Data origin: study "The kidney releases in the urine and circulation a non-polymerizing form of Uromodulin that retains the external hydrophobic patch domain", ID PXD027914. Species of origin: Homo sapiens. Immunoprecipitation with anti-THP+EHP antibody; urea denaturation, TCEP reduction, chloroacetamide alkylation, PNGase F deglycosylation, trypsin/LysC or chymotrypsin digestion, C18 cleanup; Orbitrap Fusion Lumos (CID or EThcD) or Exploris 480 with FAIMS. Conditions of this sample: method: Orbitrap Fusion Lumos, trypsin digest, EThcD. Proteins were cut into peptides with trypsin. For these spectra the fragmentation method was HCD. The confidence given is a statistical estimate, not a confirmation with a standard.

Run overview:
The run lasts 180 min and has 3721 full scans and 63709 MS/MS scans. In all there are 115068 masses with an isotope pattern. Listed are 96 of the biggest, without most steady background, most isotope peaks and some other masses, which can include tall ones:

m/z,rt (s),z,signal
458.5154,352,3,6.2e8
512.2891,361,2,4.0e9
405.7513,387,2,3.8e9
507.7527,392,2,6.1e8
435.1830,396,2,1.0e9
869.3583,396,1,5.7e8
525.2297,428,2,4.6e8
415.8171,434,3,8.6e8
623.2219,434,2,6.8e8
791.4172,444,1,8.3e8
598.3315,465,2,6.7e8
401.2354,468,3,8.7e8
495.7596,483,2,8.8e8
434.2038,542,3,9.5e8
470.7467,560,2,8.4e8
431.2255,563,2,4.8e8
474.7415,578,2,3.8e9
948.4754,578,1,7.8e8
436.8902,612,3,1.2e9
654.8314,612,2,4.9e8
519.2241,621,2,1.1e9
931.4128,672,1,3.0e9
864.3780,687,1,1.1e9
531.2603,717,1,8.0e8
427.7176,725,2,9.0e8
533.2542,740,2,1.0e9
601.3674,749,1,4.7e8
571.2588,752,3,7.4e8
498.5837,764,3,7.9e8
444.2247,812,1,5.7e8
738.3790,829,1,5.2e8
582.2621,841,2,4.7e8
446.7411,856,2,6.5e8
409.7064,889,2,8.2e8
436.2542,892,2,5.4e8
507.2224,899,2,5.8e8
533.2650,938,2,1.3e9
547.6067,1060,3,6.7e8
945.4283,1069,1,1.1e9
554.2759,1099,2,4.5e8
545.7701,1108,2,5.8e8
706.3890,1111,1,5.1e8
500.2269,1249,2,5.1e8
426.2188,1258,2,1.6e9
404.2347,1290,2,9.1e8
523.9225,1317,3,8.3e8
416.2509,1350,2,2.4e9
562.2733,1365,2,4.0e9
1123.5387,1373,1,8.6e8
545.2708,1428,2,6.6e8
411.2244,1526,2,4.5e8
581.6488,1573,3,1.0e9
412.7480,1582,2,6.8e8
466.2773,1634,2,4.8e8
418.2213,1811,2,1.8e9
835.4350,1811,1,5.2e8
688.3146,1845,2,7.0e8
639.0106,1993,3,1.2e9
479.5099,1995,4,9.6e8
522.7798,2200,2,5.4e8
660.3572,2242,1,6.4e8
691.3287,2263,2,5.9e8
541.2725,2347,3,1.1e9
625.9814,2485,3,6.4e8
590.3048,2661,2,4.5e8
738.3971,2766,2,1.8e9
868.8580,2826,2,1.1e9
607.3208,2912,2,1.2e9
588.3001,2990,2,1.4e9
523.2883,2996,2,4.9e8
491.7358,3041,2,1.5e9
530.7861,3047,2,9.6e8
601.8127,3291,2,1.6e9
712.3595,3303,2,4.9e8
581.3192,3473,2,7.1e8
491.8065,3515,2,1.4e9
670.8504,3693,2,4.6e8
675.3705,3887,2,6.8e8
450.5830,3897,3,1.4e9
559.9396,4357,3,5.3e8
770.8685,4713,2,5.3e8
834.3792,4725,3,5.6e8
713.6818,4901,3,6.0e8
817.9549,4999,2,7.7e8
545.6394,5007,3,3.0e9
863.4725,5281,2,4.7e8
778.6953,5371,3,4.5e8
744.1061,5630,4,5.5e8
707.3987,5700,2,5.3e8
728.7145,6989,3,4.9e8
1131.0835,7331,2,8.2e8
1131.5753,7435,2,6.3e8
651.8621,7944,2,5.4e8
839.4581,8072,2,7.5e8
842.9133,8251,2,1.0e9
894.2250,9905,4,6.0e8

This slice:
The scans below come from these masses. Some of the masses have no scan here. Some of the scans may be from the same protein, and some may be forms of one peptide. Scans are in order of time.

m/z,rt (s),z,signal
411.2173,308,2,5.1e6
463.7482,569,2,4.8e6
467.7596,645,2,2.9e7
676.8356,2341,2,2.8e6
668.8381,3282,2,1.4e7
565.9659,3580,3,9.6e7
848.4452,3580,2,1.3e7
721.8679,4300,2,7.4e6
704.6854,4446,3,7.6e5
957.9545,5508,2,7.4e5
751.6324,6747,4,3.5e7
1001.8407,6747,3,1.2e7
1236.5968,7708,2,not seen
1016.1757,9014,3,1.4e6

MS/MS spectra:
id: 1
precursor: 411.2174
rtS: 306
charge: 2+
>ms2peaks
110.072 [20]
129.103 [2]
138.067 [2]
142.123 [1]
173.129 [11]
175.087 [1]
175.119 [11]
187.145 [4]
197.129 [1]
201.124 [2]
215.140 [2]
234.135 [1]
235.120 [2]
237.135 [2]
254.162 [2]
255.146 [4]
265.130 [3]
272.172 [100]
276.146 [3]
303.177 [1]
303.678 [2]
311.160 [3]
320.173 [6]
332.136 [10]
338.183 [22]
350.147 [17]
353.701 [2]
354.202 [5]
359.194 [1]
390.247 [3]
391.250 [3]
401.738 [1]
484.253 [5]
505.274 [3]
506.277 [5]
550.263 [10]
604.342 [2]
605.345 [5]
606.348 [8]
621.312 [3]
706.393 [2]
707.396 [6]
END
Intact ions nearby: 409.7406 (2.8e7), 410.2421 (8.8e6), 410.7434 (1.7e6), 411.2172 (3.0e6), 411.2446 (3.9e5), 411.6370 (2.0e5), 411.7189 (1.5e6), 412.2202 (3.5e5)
Suggested sequence: TVHPDPR, probability 80%; alternatively something unlisted, probability 20%
Peak assignments:
175.119 → y1
272.172 → y2
484.253 → y4
621.312 → y5
311.160 → y5++
201.124 → b2
338.183 → b3
550.263 → b5
254.162 → y2-H2O
255.146 → y2-NH3
320.173 → b3-H2O
173.129 → a2
235.120 → HP internal
237.135 → VH internal
350.147 → HPD internal
110.072 → immonium H

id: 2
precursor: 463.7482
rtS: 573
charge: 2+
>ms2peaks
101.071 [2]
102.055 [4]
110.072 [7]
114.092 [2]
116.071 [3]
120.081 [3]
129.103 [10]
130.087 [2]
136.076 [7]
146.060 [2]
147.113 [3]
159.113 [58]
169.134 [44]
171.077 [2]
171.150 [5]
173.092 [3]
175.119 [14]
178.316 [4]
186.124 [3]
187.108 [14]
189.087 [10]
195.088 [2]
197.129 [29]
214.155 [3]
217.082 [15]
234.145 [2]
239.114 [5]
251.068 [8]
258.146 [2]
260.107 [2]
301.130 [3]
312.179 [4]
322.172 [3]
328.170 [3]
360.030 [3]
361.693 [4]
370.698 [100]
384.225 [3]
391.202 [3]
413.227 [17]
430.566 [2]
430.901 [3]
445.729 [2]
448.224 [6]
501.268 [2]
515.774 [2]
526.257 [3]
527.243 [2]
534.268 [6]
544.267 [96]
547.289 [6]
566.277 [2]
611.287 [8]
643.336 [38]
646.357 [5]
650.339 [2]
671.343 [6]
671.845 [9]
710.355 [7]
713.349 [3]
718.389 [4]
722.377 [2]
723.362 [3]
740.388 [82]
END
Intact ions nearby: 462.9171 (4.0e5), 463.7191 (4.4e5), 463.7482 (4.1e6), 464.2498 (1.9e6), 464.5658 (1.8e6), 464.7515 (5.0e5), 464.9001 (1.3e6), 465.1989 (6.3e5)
Suggested sequence: SVPVMTHR, probability 99%
Peak assignments:
175.119 → y1
312.179 → y2
413.227 → y3
544.267 → y4
643.336 → y5
322.172 → y5++
740.388 → y6
370.698 → y6++
187.108 → b2
526.257 → y4-H2O
527.243 → y4-NH3
722.377 → y6-H2O
723.362 → y6-NH3
361.693 → y6-H2O++
159.113 → a2
169.134 → VP-CO internal
197.129 → VP internal
239.114 → TH internal
328.170 → PVM internal
566.277 → PVMTH internal
110.072 → immonium H

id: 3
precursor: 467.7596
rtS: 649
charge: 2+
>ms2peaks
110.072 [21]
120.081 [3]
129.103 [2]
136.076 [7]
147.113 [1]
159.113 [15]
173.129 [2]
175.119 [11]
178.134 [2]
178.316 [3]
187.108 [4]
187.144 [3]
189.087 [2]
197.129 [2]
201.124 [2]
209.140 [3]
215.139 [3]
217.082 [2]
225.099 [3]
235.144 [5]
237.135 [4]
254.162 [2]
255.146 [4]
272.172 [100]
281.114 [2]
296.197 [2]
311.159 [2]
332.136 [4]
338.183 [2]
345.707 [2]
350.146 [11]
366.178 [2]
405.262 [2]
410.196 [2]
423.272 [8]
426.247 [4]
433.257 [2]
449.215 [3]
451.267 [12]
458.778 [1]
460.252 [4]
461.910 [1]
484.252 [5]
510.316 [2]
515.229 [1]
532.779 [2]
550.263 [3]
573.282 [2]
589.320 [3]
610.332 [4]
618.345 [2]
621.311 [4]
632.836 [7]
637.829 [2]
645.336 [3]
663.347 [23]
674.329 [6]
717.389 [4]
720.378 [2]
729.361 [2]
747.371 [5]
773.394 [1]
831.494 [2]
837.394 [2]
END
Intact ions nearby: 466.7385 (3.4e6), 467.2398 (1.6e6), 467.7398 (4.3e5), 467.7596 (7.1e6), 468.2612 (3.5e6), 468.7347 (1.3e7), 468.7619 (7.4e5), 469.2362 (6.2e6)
Suggested sequence: LTVHPDPR, probability 98%
Peak assignments:
175.119 → y1
272.172 → y2
484.252 → y4
621.311 → y5
311.159 → y5++
720.378 → y6
215.139 → b2
451.267 → b4
663.347 → b6
254.162 → y2-H2O
255.146 → y2-NH3
197.129 → b2-H2O
296.197 → b3-H2O
433.257 → b4-H2O
645.336 → b6-H2O
187.144 → a2
423.272 → a4
173.129 → TV-CO internal
201.124 → TV internal
209.140 → VH-CO internal
237.135 → VH internal
338.183 → TVH internal
350.146 → HPD internal
449.215 → VHPD internal
110.072 → immonium H

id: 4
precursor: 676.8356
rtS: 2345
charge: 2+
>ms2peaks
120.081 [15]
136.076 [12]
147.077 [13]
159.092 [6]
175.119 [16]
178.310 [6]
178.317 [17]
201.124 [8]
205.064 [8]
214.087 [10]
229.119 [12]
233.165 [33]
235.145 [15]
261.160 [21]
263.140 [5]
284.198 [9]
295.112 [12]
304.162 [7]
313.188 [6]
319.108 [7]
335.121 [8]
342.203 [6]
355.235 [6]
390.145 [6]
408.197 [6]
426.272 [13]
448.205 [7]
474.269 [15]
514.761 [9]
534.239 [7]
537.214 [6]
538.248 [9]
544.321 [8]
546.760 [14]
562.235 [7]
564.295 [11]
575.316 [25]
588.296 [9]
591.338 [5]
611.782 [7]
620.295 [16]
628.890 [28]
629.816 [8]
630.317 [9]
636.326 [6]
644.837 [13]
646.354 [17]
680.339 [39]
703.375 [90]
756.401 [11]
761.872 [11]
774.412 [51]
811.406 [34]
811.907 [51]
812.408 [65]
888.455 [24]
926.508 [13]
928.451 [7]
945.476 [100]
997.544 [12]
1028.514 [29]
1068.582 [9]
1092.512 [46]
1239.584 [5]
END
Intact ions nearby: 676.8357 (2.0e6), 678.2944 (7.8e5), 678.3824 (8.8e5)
Suggested sequence: IFM(+15.99)GNAGATGLER, probability 99%
Peak assignments:
175.119 → y1
304.162 → y2
474.269 → y4
575.316 → y5
646.354 → y6
703.375 → y7
774.412 → y8
888.455 → y9
945.476 → y10
1092.512 → y11
546.760 → y11++
1239.584 → y12
620.295 → y12++
261.160 → b2
408.197 → b3
756.401 → y8-H2O
928.451 → y10-NH3
1028.514 → y11-CH4SO
514.761 → y11-CH4SO++
538.248 → y11-NH3++
588.296 → y12-CH4SO++
611.782 → y12-NH3++
562.235 → b5-NH3
233.165 → a2
644.837 → prec-CH4SO++
205.064 → M(+15.99)G internal
295.112 → FM(+15.99) internal
319.108 → M(+15.99)GN internal
390.145 → M(+15.99)GNA internal
120.081 → immonium F

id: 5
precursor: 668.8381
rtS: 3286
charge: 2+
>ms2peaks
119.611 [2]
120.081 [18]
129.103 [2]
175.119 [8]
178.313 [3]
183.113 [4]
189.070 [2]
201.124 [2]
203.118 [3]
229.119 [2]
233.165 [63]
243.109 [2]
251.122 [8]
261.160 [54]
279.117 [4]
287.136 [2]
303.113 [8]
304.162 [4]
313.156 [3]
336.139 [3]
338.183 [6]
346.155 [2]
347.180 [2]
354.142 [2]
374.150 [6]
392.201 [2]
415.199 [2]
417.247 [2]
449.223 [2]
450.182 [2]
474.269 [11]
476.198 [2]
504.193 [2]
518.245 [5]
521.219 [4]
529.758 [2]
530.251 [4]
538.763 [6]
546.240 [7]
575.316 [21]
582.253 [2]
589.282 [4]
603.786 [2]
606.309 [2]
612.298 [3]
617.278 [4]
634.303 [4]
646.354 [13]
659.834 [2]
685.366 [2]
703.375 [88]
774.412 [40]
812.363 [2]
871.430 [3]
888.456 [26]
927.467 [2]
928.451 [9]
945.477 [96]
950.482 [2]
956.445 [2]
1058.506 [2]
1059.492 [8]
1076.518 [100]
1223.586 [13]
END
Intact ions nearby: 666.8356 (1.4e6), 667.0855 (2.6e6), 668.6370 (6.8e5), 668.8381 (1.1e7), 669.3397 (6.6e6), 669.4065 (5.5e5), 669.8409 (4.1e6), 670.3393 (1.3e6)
Against scan 4, the neutral mass is about 15.99 Da lighter. Shared peaks include scan 4's y2, y4, y5, y6, y7, y8, y9 and y10. Moved by the same mass, divided by the ion's charge: scan 4's b3 to 392.201, y11 to 1076.518, y11++ to 538.763, y12 to 1223.586, y12++ to 612.298.
Suggested sequence: IFMGNAGATGLER, probability 99%
Peak assignments:
175.119 → y1
304.162 → y2
417.247 → y3
474.269 → y4
575.316 → y5
646.354 → y6
703.375 → y7
774.412 → y8
888.456 → y9
945.477 → y10
1076.518 → y11
538.763 → y11++
1223.586 → y12
612.298 → y12++
261.160 → b2
392.201 → b3
449.223 → b4
634.303 → b6
287.136 → y2-NH3
685.366 → y7-H2O
871.430 → y9-NH3
927.467 → y10-H2O
928.451 → y10-NH3
1058.506 → y11-H2O
1059.492 → y11-NH3
529.758 → y11-H2O++
530.251 → y11-NH3++
603.786 → y12-NH3++
546.240 → b5-NH3
617.278 → b6-NH3
233.165 → a2
606.309 → a6
659.834 → prec-H2O++
189.070 → MG internal
243.109 → GNA internal
251.122 → FM-CO internal
279.117 → FM internal
303.113 → MGN internal
336.139 → FMG internal
374.150 → MGNA internal
450.182 → FMGN internal
120.081 → immonium F

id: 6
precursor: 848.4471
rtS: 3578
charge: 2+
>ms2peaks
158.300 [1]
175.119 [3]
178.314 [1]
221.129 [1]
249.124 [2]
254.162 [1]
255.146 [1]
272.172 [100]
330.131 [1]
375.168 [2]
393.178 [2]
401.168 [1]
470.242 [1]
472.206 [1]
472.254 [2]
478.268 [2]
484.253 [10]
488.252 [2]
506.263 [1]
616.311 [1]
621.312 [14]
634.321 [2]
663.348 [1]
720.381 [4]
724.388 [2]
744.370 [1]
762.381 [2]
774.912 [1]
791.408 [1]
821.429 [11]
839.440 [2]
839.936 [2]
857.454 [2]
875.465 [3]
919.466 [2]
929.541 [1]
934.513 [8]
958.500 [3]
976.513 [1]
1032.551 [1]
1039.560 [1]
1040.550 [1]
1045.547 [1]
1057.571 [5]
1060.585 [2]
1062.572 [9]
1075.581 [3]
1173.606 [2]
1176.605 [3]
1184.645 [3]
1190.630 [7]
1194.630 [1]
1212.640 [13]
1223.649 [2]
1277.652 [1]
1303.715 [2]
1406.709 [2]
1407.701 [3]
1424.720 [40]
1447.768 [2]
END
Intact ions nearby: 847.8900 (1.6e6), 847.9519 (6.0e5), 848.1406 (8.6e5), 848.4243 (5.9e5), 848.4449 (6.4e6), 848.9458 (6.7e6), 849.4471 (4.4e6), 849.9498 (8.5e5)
Against scan 3, this peptide measures about 761.38 Da heavier. The peaks in common include that scan's y1, y2, y4, y5 and y6. Moved by the same mass: that scan's b2 to 976.513 (b9 here), b4 to 1212.640 (b11 here), b6 to 1424.720 (b13 here).
Suggested sequence: FTGSLQQLTVHPDPR, probability 99%
Peak assignments:
175.119 → y1
272.172 → y2
484.253 → y4
621.312 → y5
720.381 → y6
821.429 → y7
934.513 → y8
1062.572 → y9
1190.630 → y10
1303.715 → y11
1447.768 → y13
724.388 → y13++
774.912 → y14++
249.124 → b2
393.178 → b4
506.263 → b5
634.321 → b6
762.381 → b7
875.465 → b8
976.513 → b9
1075.581 → b10
1212.640 → b11
1424.720 → b13
254.162 → y2-H2O
255.146 → y2-NH3
1045.547 → y9-NH3
1173.606 → y10-NH3
375.168 → b4-H2O
488.252 → b5-H2O
616.311 → b6-H2O
744.370 → b7-H2O
857.454 → b8-H2O
958.500 → b9-H2O
1057.571 → b10-H2O
1194.630 → b11-H2O
1406.709 → b13-H2O
1407.701 → b13-NH3
221.129 → a2
478.268 → a5
1184.645 → a11
839.440 → prec-H2O++
839.936 → prec-NH3++

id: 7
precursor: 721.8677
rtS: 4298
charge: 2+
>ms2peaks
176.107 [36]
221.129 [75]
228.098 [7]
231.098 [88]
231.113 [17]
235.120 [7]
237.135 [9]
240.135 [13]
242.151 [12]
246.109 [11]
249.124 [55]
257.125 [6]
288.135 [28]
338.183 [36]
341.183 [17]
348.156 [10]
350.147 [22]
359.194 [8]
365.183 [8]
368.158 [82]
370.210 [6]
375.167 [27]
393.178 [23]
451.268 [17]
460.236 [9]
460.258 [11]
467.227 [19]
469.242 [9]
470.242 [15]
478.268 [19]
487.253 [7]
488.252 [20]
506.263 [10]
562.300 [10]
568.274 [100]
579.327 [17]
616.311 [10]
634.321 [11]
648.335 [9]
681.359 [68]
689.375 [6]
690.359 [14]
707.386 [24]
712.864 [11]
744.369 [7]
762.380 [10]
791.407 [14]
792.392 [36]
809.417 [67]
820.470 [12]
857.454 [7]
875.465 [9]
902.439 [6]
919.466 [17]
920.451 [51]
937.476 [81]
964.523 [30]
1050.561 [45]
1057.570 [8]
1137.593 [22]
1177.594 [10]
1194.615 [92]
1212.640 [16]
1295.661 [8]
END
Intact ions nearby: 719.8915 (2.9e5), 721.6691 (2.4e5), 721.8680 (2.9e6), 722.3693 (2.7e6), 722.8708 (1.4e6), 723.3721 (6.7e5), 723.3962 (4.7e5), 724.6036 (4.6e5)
Against scan 6, the neutral mass is about 253.16 Da lighter. Shared peaks include that scan's b2, b4, b5, b6, b7, b8 and b11. Shifted by that mass: that scan's y4 to 231.098 (y2 here), y5 to 368.158 (y3 here), y6 to 467.227 (y4 here), y7 to 568.274 (y5 here), y8 to 681.359 (y6 here).
Suggested sequence: FTGSLQQLTVHPD, probability 99%
Peak assignments:
231.098 → y2
368.158 → y3
467.227 → y4
568.274 → y5
681.359 → y6
341.183 → y6++
809.417 → y7
937.476 → y8
469.242 → y8++
1050.561 → y9
1137.593 → y10
1194.615 → y11
1295.661 → y12
648.335 → y12++
249.124 → b2
393.178 → b4
506.263 → b5
634.321 → b6
762.380 → b7
875.465 → b8
1212.640 → b11
350.147 → y3-H2O
791.407 → y7-H2O
792.392 → y7-NH3
919.466 → y8-H2O
920.451 → y8-NH3
460.236 → y8-H2O++
1177.594 → y11-NH3
231.113 → b2-H2O
288.135 → b3-H2O
375.167 → b4-H2O
488.252 → b5-H2O
616.311 → b6-H2O
744.369 → b7-H2O
857.454 → b8-H2O
1057.570 → b10-H2O
221.129 → a2
365.183 → a4
478.268 → a5
712.864 → prec-H2O++
228.098 → TGS-H2O internal
235.120 → HP internal
237.135 → VH internal
242.151 → LQ internal
246.109 → TGS internal
257.125 → QQ internal
338.183 → TVH internal
359.194 → TGSL internal
370.210 → LQQ internal
451.268 → LTVH internal

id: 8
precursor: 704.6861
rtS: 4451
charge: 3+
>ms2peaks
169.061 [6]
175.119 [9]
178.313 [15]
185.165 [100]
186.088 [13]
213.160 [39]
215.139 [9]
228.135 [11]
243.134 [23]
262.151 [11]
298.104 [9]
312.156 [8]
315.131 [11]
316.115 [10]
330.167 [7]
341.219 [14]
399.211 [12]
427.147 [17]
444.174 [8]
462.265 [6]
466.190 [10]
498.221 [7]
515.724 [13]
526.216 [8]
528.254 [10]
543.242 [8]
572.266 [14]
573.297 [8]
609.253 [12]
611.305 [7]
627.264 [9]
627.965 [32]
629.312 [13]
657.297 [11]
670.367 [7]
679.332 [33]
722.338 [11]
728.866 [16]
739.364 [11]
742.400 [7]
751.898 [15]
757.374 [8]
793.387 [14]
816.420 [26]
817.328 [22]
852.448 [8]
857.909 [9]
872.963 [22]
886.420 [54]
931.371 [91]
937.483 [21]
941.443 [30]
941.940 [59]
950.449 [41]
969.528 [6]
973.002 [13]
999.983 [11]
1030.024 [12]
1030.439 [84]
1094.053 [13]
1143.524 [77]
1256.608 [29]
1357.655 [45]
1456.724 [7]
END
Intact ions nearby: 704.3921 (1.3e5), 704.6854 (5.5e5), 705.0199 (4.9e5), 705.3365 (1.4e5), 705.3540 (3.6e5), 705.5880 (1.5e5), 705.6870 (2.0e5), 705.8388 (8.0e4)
Suggested sequence: IVQGEEVTLLVNC(+57.02)EEHSR, probability 99%
Peak assignments:
175.119 → y1
262.151 → y2
399.211 → y3
528.254 → y4
657.297 → y5
817.328 → y6
931.371 → y7
466.190 → y7++
1030.439 → y8
515.724 → y8++
1143.524 → y9
572.266 → y9++
1256.608 → y10
1357.655 → y11
679.332 → y11++
1456.724 → y12
728.866 → y12++
793.387 → y13++
857.909 → y14++
886.420 → y15++
950.449 → y16++
999.983 → y17++
213.160 → b2
341.219 → b3
969.528 → b9
941.443 → y16-H2O++
941.940 → y16-NH3++
185.165 → a2
186.088 → QG internal
215.139 → TL internal
228.135 → VQ internal
298.104 → GEE-H2O internal
312.156 → EVT-H2O internal
315.131 → QGE internal
316.115 → GEE internal
330.167 → EVT internal
444.174 → QGEE internal

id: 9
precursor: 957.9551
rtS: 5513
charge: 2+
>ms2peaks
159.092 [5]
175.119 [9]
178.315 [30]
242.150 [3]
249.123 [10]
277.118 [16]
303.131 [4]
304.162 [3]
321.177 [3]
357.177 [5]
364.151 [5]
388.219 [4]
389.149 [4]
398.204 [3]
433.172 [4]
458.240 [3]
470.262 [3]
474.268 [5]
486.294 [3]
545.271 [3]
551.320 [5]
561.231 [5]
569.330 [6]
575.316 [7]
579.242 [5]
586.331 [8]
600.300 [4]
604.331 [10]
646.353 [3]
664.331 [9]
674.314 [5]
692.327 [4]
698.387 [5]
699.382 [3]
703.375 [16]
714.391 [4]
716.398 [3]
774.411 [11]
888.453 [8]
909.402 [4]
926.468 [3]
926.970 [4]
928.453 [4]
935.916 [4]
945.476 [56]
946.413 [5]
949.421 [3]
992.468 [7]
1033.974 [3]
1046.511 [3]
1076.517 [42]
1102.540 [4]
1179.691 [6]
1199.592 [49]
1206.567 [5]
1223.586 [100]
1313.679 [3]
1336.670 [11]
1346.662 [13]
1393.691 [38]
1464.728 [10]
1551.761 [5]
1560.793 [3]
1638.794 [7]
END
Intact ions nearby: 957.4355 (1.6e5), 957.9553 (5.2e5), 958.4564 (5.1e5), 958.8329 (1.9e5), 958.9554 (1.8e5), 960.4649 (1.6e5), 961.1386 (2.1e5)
Against scan 5, the neutral mass is about 578.23 Da heavier. Shared peaks include that scan's y5, y6, y7, y8, y9, y10, y11 and y12.
Suggested sequence: FESSAGIFMGNAGATGLER, probability 99%
Peak assignments:
175.119 → y1
304.162 → y2
474.268 → y4
575.316 → y5
646.353 → y6
703.375 → y7
774.411 → y8
888.453 → y9
945.476 → y10
1076.517 → y11
1223.586 → y12
1336.670 → y13
1393.691 → y14
1464.728 → y15
1551.761 → y16
1638.794 → y17
277.118 → b2
364.151 → b3
579.242 → b6
692.327 → b7
928.453 → y10-NH3
1206.567 → y12-NH3
433.172 → b4-H2O
561.231 → b6-H2O
674.314 → b7-H2O
249.123 → a2
664.331 → a7
242.150 → AGI internal
303.131 → SSAG internal

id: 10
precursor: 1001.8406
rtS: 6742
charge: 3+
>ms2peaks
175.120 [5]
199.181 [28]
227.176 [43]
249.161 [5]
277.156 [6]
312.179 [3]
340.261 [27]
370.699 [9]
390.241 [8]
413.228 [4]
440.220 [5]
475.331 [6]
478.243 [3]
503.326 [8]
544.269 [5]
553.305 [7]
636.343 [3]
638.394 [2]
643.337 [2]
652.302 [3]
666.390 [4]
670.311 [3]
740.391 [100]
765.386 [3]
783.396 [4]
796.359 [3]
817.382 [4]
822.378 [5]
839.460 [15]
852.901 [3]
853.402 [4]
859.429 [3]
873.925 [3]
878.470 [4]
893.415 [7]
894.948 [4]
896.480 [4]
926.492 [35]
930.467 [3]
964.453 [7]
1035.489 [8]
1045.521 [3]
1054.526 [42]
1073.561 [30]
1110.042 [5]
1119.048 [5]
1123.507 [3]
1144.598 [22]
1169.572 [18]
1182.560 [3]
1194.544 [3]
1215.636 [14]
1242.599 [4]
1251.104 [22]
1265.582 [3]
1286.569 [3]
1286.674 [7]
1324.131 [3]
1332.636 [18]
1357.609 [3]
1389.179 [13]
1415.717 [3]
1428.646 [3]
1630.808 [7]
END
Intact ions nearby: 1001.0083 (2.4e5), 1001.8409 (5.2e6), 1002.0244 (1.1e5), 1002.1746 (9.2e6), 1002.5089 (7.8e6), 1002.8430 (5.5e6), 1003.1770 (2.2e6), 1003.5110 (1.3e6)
Compared with scan 2, the neutral mass is about 2077.02 Da heavier. Recurring here: scan 2's y1, y2, y3, y4, y5, y6 and y6++.
Suggested sequence: IILYYTEPGSHVSQEAAAFSVPVMTHR, probability 99%
Peak assignments:
175.120 → y1
312.179 → y2
413.228 → y3
544.269 → y4
643.337 → y5
740.391 → y6
370.699 → y6++
839.460 → y7
926.492 → y8
1073.561 → y9
1144.598 → y10
1215.636 → y11
1286.674 → y12
1415.717 → y13
1630.808 → y15
1054.526 → y20++
1119.048 → y21++
1169.572 → y22++
1251.104 → y23++
1332.636 → y24++
1389.179 → y25++
227.176 → b2
340.261 → b3
503.326 → b4
666.390 → b5
896.480 → b7
859.429 → b15++
894.948 → b16++
930.467 → b17++
1045.521 → y20-H2O++
1110.042 → y21-H2O++
1242.599 → y23-NH3++
1324.131 → y24-NH3++
878.470 → b7-H2O
199.181 → a2
475.331 → a4
638.394 → a5
249.161 → LY-CO internal
277.156 → LY internal
390.241 → ILY internal
440.220 → LYY internal
478.243 → PGSHV internal
553.305 → ILYY internal

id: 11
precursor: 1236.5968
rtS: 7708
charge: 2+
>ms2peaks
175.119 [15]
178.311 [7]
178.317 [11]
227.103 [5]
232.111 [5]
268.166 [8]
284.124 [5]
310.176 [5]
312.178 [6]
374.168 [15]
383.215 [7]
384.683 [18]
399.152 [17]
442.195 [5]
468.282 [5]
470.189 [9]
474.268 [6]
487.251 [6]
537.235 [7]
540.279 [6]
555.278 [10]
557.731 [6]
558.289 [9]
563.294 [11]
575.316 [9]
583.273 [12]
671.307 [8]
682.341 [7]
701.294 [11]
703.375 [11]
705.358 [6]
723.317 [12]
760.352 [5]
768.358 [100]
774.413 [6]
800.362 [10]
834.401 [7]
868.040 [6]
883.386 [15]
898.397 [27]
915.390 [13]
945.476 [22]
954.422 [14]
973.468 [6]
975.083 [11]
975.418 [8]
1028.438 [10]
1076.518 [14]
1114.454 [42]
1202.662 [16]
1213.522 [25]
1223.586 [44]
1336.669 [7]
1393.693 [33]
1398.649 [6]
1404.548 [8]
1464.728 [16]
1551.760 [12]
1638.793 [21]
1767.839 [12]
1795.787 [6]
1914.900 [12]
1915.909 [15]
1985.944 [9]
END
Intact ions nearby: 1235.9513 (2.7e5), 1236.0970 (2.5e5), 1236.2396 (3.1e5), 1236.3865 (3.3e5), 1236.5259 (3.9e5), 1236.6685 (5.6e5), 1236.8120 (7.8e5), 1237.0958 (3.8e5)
Against scan 9, this peptide measures about 557.28 Da heavier. Recurring here: that scan's y10, y11, y12, y13, y14, y15, y16 and y17. Moved by the same mass: scan 9's b2 to 834.401 (b8 here).
Suggested sequence: SSQALAFESSAGIFMGNAGATGLER, probability 99%
Peak assignments:
175.119 → y1
474.268 → y4
575.316 → y5
703.375 → y7
774.413 → y8
945.476 → y10
1076.518 → y11
1223.586 → y12
1336.669 → y13
1393.693 → y14
1464.728 → y15
1551.760 → y16
1638.793 → y17
1767.839 → y18
1914.900 → y19
1985.944 → y20
374.168 → b4
487.251 → b5
558.289 → b6
705.358 → b7
834.401 → b8
540.279 → b6-H2O
1915.909 → y19 isotope

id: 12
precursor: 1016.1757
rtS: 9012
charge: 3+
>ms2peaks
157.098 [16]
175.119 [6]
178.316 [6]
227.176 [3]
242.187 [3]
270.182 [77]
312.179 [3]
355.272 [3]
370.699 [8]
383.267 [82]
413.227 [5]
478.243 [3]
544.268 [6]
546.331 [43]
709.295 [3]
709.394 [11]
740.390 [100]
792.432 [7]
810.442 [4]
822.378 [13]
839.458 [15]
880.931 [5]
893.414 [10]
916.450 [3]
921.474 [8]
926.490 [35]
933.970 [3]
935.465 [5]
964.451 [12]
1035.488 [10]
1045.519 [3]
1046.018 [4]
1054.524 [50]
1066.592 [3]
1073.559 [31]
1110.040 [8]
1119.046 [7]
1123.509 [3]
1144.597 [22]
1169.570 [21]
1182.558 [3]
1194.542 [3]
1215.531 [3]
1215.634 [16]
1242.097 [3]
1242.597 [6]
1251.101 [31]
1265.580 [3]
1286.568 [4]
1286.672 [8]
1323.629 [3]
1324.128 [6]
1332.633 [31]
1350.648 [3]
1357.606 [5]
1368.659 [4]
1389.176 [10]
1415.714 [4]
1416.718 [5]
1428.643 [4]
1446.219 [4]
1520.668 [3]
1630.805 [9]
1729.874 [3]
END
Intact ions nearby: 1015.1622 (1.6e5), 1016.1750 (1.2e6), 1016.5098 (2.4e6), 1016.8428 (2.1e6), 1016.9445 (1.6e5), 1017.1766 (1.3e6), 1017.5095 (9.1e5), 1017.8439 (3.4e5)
Against scan 10, this peptide measures about 43.01 Da heavier. Shared peaks include that scan's y13, y15, y20++, y21++, y22++, y23++, y24++ and y25++. Moved by the same mass, divided by the ion's charge: scan 10's b2 to 270.182, b3 to 383.267, b4 to 546.331, b5 to 709.394, b15++ to 880.931.
Suggested sequence: (+43.01)-IILYYTEPGSHVSQEAAAFSVPVMTHR, probability 90%
Peak assignments:
175.119 → y1
312.179 → y2
413.227 → y3
544.268 → y4
740.390 → y6
370.699 → y6++
839.458 → y7
926.490 → y8
1073.559 → y9
1144.597 → y10
1215.634 → y11
1286.672 → y12
1415.714 → y13
1630.805 → y15
1729.874 → y16
933.970 → y17++
1054.524 → y20++
1119.046 → y21++
1169.570 → y22++
1251.101 → y23++
1332.633 → y24++
1389.176 → y25++
157.098 → b1
270.182 → b2
383.267 → b3
546.331 → b4
709.394 → b5
810.442 → b6
1416.718 → b12
880.931 → b15++
916.450 → b16++
1045.519 → y20-H2O++
1046.018 → y20-NH3++
1110.040 → y21-H2O++
1242.097 → y23-H2O++
1242.597 → y23-NH3++
1323.629 → y24-H2O++
1324.128 → y24-NH3++
792.432 → b6-H2O
921.474 → b7-H2O
242.187 → a2
355.272 → a3
227.176 → IL internal
478.243 → PGSHV internal

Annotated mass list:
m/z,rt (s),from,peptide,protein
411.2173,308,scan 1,TVHPDPR (uncertain),"COL15A1, if the peptide is right"
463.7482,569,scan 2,SVPVMTHR,COL15A1
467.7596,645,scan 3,LTVHPDPR,COL15A1
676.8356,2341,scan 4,IFM(+15.99)GNAGATGLER,COL15A1
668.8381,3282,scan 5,IFMGNAGATGLER,COL15A1
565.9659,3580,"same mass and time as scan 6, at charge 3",FTGSLQQLTVHPDPR,COL15A1
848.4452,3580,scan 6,FTGSLQQLTVHPDPR,COL15A1
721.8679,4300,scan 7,FTGSLQQLTVHPD,COL15A1
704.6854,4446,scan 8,IVQGEEVTLLVNC(+57.02)EEHSR,COL15A1
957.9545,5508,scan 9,FESSAGIFMGNAGATGLER,COL15A1
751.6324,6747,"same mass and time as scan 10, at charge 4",IILYYTEPGSHVSQEAAAFSVPVMTHR,COL15A1
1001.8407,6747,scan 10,IILYYTEPGSHVSQEAAAFSVPVMTHR,COL15A1
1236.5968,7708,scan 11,SSQALAFESSAGIFMGNAGATGLER,COL15A1
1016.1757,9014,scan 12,(+43.01)-IILYYTEPGSHVSQEAAAFSVPVMTHR,COL15A1

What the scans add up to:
- Scans 2, 3, 4, 5, 6, 7, 8, 9, 10, 11 and 12: 9 peptides of Collagen alpha-1(XV) chain (COL15A1, P39059). These scans cover residues 134-160, 167-184 and 190-229 of its 1388 residues. Scan 1 may belong here too.